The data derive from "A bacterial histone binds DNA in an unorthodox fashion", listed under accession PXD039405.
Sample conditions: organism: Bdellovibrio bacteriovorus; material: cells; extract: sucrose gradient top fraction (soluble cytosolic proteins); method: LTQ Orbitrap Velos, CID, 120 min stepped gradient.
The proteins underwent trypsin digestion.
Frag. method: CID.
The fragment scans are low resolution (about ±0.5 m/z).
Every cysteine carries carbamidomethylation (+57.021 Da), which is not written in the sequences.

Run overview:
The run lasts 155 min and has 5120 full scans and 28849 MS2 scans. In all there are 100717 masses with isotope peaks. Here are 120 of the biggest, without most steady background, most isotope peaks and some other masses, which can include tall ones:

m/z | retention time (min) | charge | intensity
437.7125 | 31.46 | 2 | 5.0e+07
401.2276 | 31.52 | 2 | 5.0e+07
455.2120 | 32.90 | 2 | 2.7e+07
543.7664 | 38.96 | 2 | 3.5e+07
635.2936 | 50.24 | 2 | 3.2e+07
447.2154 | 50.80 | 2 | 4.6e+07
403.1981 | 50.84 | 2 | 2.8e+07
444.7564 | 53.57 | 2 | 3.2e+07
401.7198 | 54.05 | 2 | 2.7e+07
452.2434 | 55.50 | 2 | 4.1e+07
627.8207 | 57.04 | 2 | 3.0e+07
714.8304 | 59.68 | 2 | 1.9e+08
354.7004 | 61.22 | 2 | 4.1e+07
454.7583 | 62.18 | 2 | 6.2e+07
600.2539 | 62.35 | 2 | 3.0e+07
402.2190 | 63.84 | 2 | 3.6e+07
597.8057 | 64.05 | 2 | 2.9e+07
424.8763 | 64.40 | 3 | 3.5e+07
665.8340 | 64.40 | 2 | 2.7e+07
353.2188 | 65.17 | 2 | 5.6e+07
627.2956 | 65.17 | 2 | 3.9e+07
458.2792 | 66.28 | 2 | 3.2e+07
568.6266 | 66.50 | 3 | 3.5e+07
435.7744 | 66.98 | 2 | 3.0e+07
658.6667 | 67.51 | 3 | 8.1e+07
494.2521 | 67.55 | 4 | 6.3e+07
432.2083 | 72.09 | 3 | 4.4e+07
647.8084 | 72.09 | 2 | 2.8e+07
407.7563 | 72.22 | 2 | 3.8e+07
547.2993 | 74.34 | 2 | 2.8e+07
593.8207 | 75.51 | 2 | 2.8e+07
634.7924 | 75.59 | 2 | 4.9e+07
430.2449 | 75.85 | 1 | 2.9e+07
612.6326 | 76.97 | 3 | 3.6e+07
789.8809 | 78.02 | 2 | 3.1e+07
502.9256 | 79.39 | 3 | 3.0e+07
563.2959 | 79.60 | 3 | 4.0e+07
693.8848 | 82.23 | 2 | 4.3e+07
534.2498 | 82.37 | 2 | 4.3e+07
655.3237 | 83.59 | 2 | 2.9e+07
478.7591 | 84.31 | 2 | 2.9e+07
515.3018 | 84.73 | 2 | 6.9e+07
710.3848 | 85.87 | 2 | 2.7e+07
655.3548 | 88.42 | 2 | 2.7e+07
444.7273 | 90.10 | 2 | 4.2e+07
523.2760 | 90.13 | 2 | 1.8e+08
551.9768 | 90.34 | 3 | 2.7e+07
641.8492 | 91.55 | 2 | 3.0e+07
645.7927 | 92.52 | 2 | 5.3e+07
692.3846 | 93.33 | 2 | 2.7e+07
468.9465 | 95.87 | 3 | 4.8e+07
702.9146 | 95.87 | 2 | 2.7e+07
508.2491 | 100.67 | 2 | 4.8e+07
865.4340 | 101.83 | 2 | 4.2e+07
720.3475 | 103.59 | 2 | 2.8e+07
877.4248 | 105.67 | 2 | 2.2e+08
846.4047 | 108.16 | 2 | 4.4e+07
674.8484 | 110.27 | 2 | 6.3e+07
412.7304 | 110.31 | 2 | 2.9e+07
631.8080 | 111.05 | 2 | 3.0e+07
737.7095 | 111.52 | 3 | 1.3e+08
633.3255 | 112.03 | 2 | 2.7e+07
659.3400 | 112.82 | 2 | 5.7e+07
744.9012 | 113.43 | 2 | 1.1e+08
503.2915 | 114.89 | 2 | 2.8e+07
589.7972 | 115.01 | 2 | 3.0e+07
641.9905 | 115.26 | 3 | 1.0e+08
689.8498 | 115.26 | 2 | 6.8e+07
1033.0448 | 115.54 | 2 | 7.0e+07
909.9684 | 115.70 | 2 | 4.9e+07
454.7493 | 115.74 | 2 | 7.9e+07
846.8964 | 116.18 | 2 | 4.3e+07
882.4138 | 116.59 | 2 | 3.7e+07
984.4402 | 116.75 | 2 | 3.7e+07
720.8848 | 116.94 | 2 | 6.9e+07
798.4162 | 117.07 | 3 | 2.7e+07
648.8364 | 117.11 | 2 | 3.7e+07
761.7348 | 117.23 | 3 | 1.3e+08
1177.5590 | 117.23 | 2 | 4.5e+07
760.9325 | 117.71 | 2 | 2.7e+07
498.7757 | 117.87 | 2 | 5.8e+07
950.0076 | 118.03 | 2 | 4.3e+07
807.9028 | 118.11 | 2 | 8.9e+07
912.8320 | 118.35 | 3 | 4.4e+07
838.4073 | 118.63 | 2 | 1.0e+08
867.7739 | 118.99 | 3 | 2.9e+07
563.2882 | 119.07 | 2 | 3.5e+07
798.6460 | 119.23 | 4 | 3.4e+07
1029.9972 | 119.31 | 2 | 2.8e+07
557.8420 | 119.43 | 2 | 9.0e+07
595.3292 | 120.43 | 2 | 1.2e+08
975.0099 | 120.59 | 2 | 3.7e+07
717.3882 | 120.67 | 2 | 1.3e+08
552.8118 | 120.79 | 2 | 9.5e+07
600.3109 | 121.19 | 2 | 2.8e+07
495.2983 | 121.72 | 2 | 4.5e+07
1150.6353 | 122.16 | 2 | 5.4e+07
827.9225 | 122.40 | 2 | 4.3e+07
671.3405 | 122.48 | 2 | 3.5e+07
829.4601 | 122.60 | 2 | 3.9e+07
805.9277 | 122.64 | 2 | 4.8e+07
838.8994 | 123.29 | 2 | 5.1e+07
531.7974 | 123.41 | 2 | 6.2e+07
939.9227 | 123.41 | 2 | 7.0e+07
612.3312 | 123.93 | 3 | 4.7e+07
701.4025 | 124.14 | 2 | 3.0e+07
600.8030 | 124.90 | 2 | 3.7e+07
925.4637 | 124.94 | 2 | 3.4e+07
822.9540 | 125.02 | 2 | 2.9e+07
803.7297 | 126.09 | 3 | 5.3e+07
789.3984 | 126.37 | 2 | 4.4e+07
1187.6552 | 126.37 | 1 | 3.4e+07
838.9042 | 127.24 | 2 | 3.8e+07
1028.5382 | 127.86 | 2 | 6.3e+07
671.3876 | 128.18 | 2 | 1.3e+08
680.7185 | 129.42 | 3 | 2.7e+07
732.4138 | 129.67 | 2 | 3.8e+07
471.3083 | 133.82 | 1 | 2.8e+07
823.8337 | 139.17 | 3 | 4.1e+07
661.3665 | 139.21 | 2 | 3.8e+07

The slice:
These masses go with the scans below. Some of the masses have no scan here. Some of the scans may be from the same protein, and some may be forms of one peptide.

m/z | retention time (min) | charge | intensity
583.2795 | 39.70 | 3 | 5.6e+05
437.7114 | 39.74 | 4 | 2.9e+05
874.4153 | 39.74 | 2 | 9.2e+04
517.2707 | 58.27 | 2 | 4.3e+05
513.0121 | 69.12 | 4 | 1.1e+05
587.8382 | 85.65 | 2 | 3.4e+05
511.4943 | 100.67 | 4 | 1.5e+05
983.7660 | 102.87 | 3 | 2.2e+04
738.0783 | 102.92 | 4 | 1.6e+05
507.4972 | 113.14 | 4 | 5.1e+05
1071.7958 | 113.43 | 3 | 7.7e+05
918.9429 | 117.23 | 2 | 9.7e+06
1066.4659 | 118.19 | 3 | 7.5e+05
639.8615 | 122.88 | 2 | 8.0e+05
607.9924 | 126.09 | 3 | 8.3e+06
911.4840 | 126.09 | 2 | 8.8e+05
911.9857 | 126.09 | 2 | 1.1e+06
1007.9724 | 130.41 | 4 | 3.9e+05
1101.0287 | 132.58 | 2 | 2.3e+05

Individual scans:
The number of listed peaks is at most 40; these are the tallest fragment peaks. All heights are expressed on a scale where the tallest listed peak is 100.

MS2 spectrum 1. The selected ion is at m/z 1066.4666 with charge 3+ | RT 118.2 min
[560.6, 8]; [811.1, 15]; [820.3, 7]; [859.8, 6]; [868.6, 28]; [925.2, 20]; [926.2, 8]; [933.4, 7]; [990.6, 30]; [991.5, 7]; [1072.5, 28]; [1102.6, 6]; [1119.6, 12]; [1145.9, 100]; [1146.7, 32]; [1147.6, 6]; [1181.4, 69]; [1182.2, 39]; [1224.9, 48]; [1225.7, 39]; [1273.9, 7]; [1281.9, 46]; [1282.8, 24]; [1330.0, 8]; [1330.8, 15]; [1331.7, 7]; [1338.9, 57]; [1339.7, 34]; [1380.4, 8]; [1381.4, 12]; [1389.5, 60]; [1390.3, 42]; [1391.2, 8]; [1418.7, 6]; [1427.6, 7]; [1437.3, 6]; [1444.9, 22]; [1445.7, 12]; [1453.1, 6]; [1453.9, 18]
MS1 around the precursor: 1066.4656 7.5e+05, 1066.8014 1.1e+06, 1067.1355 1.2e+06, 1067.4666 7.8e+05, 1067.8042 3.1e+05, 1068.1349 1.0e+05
Proposed sequence: YEQTNNSAFYMIDSDEAVWNTGRDEGGK
Estimated confidence: 0.99
Could also be: none close
Source protein: Glutamine synthetase (glnA, Q6MR33)
Matched peaks: y20^2 (1145.9); y21^2 (1181.4); y25^2 (1389.5); y24^2 (1338.9); y22^2 (1224.9); y23^2 (1281.9); y18^2 or b17^2 (990.6); y16^2 (868.6); y17^2 (925.2); y15^2 (811.1); y10 (1119.6); y25-H2O^2 or y25-NH3^2 (1380.4); y24-H2O^2 or y24-NH3^2 (1330.0); y10^2 (560.6); y9 (933.4); b7-NH3 (820.3); y13 (1418.7); y26^2 (1453.1); y10-NH3 (1102.6)

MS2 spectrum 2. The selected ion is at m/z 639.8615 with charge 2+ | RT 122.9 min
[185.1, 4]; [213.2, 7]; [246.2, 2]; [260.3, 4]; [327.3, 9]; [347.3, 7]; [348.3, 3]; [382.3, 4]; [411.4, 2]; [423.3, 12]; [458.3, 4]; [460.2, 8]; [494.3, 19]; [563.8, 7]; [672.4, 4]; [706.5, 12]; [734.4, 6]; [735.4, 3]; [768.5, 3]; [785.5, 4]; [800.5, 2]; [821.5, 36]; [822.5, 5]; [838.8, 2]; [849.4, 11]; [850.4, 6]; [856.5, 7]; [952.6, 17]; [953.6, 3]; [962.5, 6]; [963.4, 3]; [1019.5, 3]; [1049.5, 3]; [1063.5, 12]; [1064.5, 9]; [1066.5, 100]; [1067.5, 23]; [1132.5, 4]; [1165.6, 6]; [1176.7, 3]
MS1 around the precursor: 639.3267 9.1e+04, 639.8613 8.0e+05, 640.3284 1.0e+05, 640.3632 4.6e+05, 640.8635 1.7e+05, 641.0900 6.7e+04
Proposed sequence: IVNMDVIAYLK
Estimated confidence: 0.99
Could also be: none close
Source protein: Uncharacterized protein (Bd0622, Q6MQ61)
Matched peaks: y9 (1066.5); y7 (821.5); y9 M+1 (1067.5); y4 (494.3); y8 (952.6); y3 (423.3); y6 (706.5); b3 (327.3); b2 (213.2); b8 (856.5); y10 (1165.6); y7 M+1 (822.5); b6 (672.4); a2 (185.1); b7 (785.5); b10 (1132.5); y2 (260.3); b4 (458.3); y9-NH3 (1049.5); b9 (1019.5); b7-NH3 (768.5); y8 M+1 (953.6); y7^2 (411.4)

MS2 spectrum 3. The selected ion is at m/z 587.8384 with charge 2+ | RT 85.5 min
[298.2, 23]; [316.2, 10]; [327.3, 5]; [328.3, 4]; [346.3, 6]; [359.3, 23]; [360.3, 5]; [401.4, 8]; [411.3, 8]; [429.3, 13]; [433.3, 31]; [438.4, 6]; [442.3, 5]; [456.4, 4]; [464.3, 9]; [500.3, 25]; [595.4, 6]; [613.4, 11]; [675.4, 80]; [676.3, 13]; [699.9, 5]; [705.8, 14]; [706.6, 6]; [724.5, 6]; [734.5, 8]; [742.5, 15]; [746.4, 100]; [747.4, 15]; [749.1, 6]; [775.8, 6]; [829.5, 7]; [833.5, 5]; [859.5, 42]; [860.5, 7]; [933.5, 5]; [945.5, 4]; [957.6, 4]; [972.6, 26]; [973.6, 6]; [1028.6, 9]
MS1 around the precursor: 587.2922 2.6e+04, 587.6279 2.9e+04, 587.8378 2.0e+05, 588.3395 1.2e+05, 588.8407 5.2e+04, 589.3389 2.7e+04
Proposed sequence: TTLLAIESQAK
Estimated confidence: 0.99
Could also be: none close
Source protein: Uncharacterized protein (Bd0622, Q6MQ61)
Matched peaks: y7 (746.4); y6 (675.4); y8 (859.5); y4 (433.3); y9 (972.6); b5 (500.3); b3-H2O (298.2); b7 (742.5); y7 M+1 (747.4); y6 M+1 (676.3); b4 (429.3); b6 (613.4); b3 (316.2); b10 (1028.6); b4-H2O (411.3); a4 (401.4); b8 (829.5); y8 M+1 (860.5); b7-H2O (724.5); y3 (346.3); b6-H2O (595.4); y9 M+1 (973.6); b9 (957.6)

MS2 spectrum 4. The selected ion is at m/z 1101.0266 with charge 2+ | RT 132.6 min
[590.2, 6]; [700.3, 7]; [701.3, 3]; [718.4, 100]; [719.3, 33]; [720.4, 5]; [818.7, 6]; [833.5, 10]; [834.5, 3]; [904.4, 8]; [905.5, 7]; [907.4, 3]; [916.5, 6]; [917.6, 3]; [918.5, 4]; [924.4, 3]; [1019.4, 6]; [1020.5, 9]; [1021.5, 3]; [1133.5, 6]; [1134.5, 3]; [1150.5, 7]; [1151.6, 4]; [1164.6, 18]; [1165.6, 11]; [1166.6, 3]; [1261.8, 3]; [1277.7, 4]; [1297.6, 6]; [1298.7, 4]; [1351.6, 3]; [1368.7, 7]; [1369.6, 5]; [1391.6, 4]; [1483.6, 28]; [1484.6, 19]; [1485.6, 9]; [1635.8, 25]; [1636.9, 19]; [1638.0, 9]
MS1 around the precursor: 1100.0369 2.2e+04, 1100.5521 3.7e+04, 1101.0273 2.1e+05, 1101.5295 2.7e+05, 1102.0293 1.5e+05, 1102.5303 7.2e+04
Proposed sequence: SYEGEPFNIIFADPPFTEK
Estimated confidence: 0.90
Could also be: none close
Source protein: Uncharacterized protein (Bd0622, Q6MQ61)
Matched peaks: y6 (718.4); y6 M+1 (719.3); b13 (1483.6); y14 (1635.8); y14 M+1 (1636.9); b13 M+1 (1484.6); y10 (1164.6); y10 M+1 (1165.6); y7 (833.5); b9-NH3 (1020.5); y8 (904.4); y6-H2O (700.3); b12 (1368.7); b10 (1150.5); b10-NH3 (1133.5); b11 (1297.6); b9-H2O (1019.4); y14^2 (818.7); b12 M+1 (1369.6); y11 (1277.7); y12 (1391.6); b10 M+1 (1151.6); b11 M+1 (1298.7); y7 M+1 (834.5); b10-NH3 M+1 (1134.5); b9-NH3 M+1 (1021.5); b8 (924.4); b12-NH3 (1351.6); b8-NH3 (907.4)

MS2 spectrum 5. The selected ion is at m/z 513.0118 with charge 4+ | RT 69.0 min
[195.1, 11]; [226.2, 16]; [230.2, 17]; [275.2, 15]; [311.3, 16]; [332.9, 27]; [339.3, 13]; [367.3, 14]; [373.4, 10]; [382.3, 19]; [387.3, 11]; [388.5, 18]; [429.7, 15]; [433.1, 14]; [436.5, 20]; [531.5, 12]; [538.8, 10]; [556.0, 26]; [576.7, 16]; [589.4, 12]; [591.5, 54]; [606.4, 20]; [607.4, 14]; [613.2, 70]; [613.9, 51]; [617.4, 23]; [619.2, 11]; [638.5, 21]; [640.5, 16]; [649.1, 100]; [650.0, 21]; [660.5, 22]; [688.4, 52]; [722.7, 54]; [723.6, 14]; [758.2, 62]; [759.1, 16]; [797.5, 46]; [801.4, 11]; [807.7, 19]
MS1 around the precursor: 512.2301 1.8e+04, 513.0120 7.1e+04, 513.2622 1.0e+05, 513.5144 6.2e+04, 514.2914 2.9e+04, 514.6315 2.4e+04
Proposed sequence: GHQLVAFDADHIRPTTDR
Estimated confidence: 0.99
Could also be: none close
Source protein: Uncharacterized protein (Bd0622, Q6MQ61)
Matched peaks: y11^2 (649.1); y13^2 (758.2); y12^2 (722.7); y10^2 (591.5); y9^2 (556.0); b6 (606.4); y14^2 (807.7); y7^2 or b12-H2O^3 (429.7); y11^3 (433.1); y5 (589.4); b2 (195.1); y16^3 (619.2)

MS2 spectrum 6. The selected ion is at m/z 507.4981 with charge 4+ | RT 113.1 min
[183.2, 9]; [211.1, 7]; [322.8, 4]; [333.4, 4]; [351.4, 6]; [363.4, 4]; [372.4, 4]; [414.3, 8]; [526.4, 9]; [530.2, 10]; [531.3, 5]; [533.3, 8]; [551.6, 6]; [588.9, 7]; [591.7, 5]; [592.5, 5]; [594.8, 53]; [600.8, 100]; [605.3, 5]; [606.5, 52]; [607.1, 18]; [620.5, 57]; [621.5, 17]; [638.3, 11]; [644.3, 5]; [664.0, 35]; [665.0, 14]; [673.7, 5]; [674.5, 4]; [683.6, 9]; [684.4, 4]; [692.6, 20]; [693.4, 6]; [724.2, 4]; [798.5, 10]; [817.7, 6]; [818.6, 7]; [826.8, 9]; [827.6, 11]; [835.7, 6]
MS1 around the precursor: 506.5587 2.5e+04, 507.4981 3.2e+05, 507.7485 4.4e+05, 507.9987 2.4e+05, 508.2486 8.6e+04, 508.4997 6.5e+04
Proposed sequence: PIFGDNGSGMHIHMSLWK
Estimated confidence: 0.99
Could also be: none close
Source protein: Glutamine synthetase (glnA, Q6MR33)
Matched peaks: y10^2 (620.5); y16^3 (606.5); y11^2 (664.0); y12^2 (692.6); y17-H2O^3 or y17-NH3^3 (638.3); b5 (530.2); y15-H2O^2 or y15-NH3^2 (826.8); y8^2 (526.4); a2 (183.2); y12-H2O^2 (683.6); y4 (533.3); b2 (211.1); y9^2 (591.7); b6 (644.3)

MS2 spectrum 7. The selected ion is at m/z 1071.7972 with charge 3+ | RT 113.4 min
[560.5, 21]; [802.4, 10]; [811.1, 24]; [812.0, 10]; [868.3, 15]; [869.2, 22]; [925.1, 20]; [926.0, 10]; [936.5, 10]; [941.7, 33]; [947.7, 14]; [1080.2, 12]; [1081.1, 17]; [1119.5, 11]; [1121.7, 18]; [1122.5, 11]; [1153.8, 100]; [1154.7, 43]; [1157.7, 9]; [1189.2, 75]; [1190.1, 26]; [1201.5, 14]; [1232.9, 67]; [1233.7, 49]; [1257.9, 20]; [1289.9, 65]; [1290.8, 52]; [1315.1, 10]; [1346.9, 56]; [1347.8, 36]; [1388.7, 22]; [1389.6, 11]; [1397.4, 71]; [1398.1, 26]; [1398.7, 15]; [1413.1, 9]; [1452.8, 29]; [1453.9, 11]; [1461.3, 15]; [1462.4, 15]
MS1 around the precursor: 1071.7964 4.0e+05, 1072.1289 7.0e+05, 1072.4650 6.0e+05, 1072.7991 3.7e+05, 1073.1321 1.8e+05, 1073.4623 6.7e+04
Relative to scan 1, the neutral mass is about 15.99 Da heavier. The peaks in common include scan 1's y10, y10^2, y15^2, y16^2 and y17^2. Moved by the same mass, divided by the ion's charge: scan 1's y20^2 to 1153.8, y21^2 to 1189.2, y22^2 to 1232.9, y23^2 to 1289.9, y24^2 to 1346.9.
Proposed sequence: YEQTNNSAFYM(+15.99)IDSDEAVWNTGRDEGGK
Estimated confidence: 0.90
Could also be: none close
Source protein: Glutamine synthetase (glnA, Q6MR33)
Matched peaks: y20^2 (1153.8); y21^2 (1189.2); y25^2 (1397.4); y22^2 (1232.9); y23^2 (1289.9); y24^2 (1346.9); y15^2 (811.1); y10^2 (560.5); y17^2 (925.1); y26^2 (1461.3); y16^2 (868.3); b10-NH3 or y11-NH3 (1201.5); y19^2 (1080.2); y10 (1119.5)

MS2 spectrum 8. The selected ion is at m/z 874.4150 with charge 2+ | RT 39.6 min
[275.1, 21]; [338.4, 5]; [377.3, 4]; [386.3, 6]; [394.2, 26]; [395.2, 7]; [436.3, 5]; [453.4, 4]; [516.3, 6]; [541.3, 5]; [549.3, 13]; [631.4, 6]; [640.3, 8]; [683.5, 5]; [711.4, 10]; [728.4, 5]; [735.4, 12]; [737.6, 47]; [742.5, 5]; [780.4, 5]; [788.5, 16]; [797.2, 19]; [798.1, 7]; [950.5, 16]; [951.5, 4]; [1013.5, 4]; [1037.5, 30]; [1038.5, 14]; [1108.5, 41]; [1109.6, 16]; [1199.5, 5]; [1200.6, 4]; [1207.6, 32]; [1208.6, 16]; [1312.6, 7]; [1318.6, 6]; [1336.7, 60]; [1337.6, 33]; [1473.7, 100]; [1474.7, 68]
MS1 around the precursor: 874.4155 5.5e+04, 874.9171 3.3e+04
Proposed sequence: HHHEVASSQGEINFR
Estimated confidence: 0.99
Could also be: none close
Source protein: Glutamine synthetase (glnA, Q6MR33)
Matched peaks: y13 (1473.7); y13 M+1 (1474.7); y12 (1336.7); y13^2 (737.6); y10 (1108.5); y12 M+1 (1337.6); y11 (1207.6); y9 (1037.5); b3-H2O (394.2); b2 (275.1); y14-H2O^2 (797.2); y10 M+1 (1109.6); y8 (950.5); y11 M+1 (1208.6); y9 M+1 (1038.5); y4 (549.3); y6 (735.4); b6 (711.4); b5 (640.3); b12 (1312.6); b3-H2O M+1 (395.2); y12-H2O (1318.6); y3 (436.3); b11 (1199.5); b4 (541.3); y13-H2O^2 (728.4); a6 (683.5); b7-H2O (780.4); b9 (1013.5); b11 M+1 (1200.6); y8 M+1 (951.5)

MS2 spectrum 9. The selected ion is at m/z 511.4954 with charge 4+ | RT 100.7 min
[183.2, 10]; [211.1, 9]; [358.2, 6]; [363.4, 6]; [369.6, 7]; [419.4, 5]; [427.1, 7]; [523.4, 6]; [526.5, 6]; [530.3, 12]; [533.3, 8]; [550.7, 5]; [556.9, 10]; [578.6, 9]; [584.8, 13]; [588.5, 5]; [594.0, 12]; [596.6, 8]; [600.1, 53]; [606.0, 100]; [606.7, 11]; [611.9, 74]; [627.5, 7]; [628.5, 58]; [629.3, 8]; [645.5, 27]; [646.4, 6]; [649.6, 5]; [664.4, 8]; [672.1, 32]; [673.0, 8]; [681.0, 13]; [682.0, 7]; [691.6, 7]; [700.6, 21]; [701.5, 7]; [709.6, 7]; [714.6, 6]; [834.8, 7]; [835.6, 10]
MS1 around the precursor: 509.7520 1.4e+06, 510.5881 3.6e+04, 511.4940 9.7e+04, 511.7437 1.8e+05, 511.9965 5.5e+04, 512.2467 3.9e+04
Against scan 6, the neutral mass is about 15.99 Da heavier. The peaks in common include scan 6's b2, b5, y4 and y8^2. Moved by the same mass, divided by the ion's charge: that scan's y9^2 to 600.1, y10^2 to 628.5, y11^2 to 672.1, y12^2 to 700.6, y16^3 to 611.9.
Proposed sequence: PIFGDNGSGM(+15.99)HIHMSLWK
Estimated confidence: 0.85
Could also be: PIFGDNGSGMHIHM(+15.99)SLWK, probability 0.10
The fragments leave the site open.
Source protein: Glutamine synthetase (glnA, Q6MR33)
Matched peaks, assuming the first: y16^3 (611.9); y10^2 (628.5); y9^2 (600.1); y11^2 (672.1); y12^2 (700.6); b5 (530.3); a2 (183.2); b2 (211.1); y5 (664.4); y4 (533.3); y8^2 (526.5); b3 (358.2)

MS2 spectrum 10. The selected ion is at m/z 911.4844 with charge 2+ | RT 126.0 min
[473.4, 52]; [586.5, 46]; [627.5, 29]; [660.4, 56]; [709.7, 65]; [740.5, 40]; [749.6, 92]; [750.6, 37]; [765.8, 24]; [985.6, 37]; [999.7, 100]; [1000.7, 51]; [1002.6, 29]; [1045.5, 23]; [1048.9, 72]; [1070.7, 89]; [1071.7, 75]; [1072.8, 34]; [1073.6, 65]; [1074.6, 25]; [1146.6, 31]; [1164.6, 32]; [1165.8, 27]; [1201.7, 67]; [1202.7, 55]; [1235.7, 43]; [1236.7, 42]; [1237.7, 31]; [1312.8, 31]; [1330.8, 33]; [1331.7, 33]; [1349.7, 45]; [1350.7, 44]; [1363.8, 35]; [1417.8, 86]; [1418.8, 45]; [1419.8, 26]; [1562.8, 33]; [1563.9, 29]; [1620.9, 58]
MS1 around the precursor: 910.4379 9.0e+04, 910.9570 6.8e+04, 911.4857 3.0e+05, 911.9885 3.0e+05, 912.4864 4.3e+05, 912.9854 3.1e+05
Proposed sequence: YAGLSEMALHYIGGVLK
Estimated confidence: 0.99
Could also be: none close
Source protein: Glutamine synthetase (glnA, Q6MR33)
Matched peaks: y9 (999.7); y7 (749.6); y10 (1070.7); y13 (1417.8); y10 M+1 (1071.7); y11 (1201.7); b10 (1073.6); y13^2 (709.7); y11 M+1 (1202.7); y5 (473.4); y9 M+1 (1000.7); y6 (586.5); y13 M+1 (1418.8); b12 (1349.7); b12 M+1 (1350.7); y7 M+1 (750.6); b15 (1562.8); y12 (1330.8); y12 M+1 (1331.7); b15 M+1 (1563.9); b10 M+1 (1074.6); y14^2 (765.8); a10 (1045.5)

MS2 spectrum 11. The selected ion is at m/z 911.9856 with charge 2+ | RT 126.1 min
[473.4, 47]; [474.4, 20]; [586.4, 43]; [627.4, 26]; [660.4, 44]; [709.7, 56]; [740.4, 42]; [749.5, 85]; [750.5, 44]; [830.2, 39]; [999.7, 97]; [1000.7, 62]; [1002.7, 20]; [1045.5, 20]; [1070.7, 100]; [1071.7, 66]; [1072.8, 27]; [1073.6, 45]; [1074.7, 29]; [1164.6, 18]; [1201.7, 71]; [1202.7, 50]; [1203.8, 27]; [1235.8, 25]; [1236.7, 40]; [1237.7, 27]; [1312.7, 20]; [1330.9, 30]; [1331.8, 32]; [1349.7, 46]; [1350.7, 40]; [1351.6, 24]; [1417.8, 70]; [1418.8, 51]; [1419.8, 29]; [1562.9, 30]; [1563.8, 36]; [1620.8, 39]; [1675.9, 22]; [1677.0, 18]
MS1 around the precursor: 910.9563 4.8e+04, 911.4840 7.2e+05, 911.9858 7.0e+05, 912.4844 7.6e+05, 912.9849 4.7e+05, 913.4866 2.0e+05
Proposed sequence: YAGLSEMALHYIGGVLK selected as M+1
Estimated confidence: 0.99
Could also be: none close
Source protein: Glutamine synthetase (glnA, Q6MR33)
Matched peaks: y10 (1070.7); y9 (999.7); y7 (749.5); y11 (1201.7); y13 (1417.8); y10 M+1 (1071.7); y9 M+1 (1000.7); y13^2 (709.7); y13 M+1 (1418.8); y11 M+1 (1202.7); y5 (473.4); b12 (1349.7); b10 (1073.6); y7 M+1 (750.5); y6 (586.4); b12 M+1 (1350.7); b11 (1236.7); y16^2 (830.2); b15 M+1 (1563.8); b15 (1562.9); y12 (1330.9); b10 M+1 (1074.7); b11 M+1 (1237.7); b16 (1675.9); y12-H2O (1312.7); a10 (1045.5); b16 M+1 (1677.0)

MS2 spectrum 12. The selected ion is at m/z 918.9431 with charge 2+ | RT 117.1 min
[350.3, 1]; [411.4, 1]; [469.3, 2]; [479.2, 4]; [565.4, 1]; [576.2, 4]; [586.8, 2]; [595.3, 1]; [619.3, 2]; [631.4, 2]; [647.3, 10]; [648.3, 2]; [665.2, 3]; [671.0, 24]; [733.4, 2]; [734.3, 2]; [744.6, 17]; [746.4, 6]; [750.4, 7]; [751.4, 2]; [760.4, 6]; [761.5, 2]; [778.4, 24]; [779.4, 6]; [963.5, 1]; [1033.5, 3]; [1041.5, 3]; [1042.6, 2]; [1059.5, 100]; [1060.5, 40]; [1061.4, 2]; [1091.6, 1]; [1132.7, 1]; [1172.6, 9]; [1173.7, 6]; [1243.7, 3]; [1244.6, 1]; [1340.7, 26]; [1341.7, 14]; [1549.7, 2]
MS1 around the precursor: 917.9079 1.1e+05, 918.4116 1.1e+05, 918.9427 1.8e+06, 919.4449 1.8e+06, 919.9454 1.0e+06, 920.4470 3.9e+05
Proposed sequence: EGYFPALPTDSQQDLR
Estimated confidence: 0.90
Could also be: none close
Source protein: Glutamine synthetase (glnA, Q6MR33)
Matched peaks: y9 (1059.5); y9 M+1 (1060.5); y12 (1340.7); b7 (778.4); y12^2 (671.0); y13^2 (744.6); y12 M+1 (1341.7); b6-H2O (647.3); y10 (1172.6); a7 (750.4); b7-H2O (760.4); y6 (746.4); b7 M+1 (779.4); y10 M+1 (1173.7); b5-H2O (576.2); b4-H2O (479.2); y9-H2O (1041.5); y11 (1243.7); b6 (665.2); a4 (469.3); b7-H2O M+1 (761.5); b14 (1549.7); b10 (1091.6); y11 M+1 (1244.6)

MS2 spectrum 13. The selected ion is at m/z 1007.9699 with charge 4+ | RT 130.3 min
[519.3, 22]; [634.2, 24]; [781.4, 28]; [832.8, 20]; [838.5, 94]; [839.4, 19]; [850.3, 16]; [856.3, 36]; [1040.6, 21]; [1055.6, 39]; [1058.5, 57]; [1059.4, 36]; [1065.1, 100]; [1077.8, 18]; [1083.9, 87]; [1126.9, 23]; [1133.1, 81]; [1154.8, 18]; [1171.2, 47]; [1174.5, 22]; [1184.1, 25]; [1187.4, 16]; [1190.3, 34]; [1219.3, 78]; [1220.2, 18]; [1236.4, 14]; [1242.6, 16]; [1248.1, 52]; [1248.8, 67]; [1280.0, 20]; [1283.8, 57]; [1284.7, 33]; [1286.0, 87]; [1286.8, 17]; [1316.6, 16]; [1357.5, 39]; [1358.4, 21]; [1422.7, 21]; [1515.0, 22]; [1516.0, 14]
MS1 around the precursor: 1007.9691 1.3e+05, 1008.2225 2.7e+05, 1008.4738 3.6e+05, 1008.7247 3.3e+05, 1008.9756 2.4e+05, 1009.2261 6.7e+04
Proposed sequence: FCDM(+15.99)LGTWQHLTVPLHQLTAEAFEEGYGFDGSSIR
Estimated confidence: 0.90
Could also be: none close
Source protein: Glutamine synthetase (glnA, Q6MR33)
Matched peaks: y8 (838.5); b28^3 (1083.9); b22^2 (1283.8); y10 (1058.5); b21^2 (1248.1); b30^3 (1171.2); b23^2 (1357.5); b22^3 (856.3); y10 M+1 (1059.4); y7 (781.4); y6 (634.2); b26^2 (1515.0); y5 (519.3); y10-H2O (1040.6); b21^3 or y15^2 (832.8); y8 M+1 (839.4); y12 (1316.6); y11 (1187.4)

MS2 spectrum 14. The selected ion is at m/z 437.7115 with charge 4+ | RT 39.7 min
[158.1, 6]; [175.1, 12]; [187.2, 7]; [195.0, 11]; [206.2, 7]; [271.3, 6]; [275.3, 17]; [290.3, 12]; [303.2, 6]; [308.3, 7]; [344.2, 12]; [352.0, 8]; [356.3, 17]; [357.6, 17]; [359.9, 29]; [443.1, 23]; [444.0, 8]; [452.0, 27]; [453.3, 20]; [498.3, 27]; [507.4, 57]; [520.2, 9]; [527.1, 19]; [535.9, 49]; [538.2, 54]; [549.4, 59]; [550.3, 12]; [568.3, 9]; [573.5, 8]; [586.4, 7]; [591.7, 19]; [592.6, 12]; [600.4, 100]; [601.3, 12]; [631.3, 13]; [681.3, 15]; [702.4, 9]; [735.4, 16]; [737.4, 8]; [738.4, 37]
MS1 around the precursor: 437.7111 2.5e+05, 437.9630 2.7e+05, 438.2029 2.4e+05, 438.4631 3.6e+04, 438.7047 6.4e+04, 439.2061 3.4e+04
Same neutral mass as scan 8, at another charge and at about the same time. The peaks in common include that scan's y4, y6 and y13^2.
Proposed sequence: HHHEVASSQGEINFR
Estimated confidence: 0.99
Could also be: none close
Source protein: Glutamine synthetase (glnA, Q6MR33)
Matched peaks: b11^2 (600.4); y4 (549.4); b9^2 (507.4); b10^2 (535.9); b9-H2O^2 (498.3); b2 or y4^2 (275.3); b6^2 (356.3); y6 (735.4); y1 (175.1); y4 M+1 (550.3); y13^2 (737.4); b4^2 (271.3); y1-NH3 (158.1)

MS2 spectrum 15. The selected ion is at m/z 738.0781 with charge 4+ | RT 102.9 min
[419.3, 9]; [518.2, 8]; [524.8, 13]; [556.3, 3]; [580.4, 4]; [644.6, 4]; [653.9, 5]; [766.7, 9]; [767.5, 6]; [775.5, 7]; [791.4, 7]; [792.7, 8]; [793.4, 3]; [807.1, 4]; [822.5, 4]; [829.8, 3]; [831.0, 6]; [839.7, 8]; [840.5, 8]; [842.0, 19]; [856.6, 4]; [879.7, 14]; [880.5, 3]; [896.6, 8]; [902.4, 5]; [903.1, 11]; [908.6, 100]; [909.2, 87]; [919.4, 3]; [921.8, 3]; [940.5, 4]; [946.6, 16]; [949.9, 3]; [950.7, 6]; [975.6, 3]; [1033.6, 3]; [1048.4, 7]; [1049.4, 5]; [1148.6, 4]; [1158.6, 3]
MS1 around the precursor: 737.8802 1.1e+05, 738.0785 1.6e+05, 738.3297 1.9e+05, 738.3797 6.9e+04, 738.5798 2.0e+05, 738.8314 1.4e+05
Proposed sequence: ILSLFCHESALEQDEEPAAEEEHHE
Estimated confidence: 0.99
Could also be: none close
Source protein: Uncharacterized protein (Bd0622, Q6MQ61)
Matched peaks: y23^3 (908.6); y21^3 (842.0); y24^3 (946.6); y22^3 (879.7); y9^2 (524.8); y13-H2O^2 or y13-NH3^2 (766.7); y20^3 (792.7); y14^2 (839.7); y15^2 (896.6); y9 (1048.4); y13^2 (775.5); y11^2 (653.9); y9 M+1 (1049.4); b14^2 (822.5); b10 (1158.6); b5-H2O (556.3); y17^2 (975.6)

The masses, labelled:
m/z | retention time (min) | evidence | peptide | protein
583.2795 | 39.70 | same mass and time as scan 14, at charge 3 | HHHEVASSQGEINFR | glnA
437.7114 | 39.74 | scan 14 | HHHEVASSQGEINFR | glnA
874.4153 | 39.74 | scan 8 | HHHEVASSQGEINFR | glnA
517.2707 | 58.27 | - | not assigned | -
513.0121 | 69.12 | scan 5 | GHQLVAFDADHIRPTTDR | Uncharacterized protein (Q6MQ61)
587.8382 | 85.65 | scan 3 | TTLLAIESQAK | Uncharacterized protein (Q6MQ61)
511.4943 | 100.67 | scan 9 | PIFGDNGSGM(+15.99)HIHMSLWK (site uncertain) | glnA
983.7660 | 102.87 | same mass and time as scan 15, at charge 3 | ILSLFCHESALEQDEEPAAEEEHHE | Uncharacterized protein (Q6MQ61)
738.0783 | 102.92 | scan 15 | ILSLFCHESALEQDEEPAAEEEHHE | Uncharacterized protein (Q6MQ61)
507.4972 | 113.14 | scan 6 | PIFGDNGSGMHIHMSLWK | glnA
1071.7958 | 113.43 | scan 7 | YEQTNNSAFYM(+15.99)IDSDEAVWNTGRDEGGK | glnA
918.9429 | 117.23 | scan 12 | EGYFPALPTDSQQDLR | glnA
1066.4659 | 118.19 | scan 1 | YEQTNNSAFYMIDSDEAVWNTGRDEGGK | glnA
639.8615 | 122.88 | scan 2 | IVNMDVIAYLK | Uncharacterized protein (Q6MQ61)
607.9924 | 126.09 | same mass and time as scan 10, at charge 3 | YAGLSEMALHYIGGVLK | glnA
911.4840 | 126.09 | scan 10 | YAGLSEMALHYIGGVLK | glnA
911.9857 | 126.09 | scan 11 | YAGLSEMALHYIGGVLK selected as M+1 | glnA
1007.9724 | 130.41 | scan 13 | FCDM(+15.99)LGTWQHLTVPLHQLTAEAFEEGYGFDGSSIR | glnA
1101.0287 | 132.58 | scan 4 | SYEGEPFNIIFADPPFTEK | Uncharacterized protein (Q6MQ61)

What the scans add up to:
- Scans 1, 6, 7, 8, 9, 10, 11, 12, 13 and 14: 6 peptides of Glutamine synthetase (glnA, Q6MR33). These scans cover residues 22-56, 141-168, 178-193, 210-224, 259-276 and 287-303 of its 470 residues.
- Scans 2, 3, 4, 5 and 15: 5 peptides of Uncharacterized protein (Bd0622, Q6MQ61). These scans cover residues 10-27, 96-125, 143-153 and 175-199 of its 199 residues.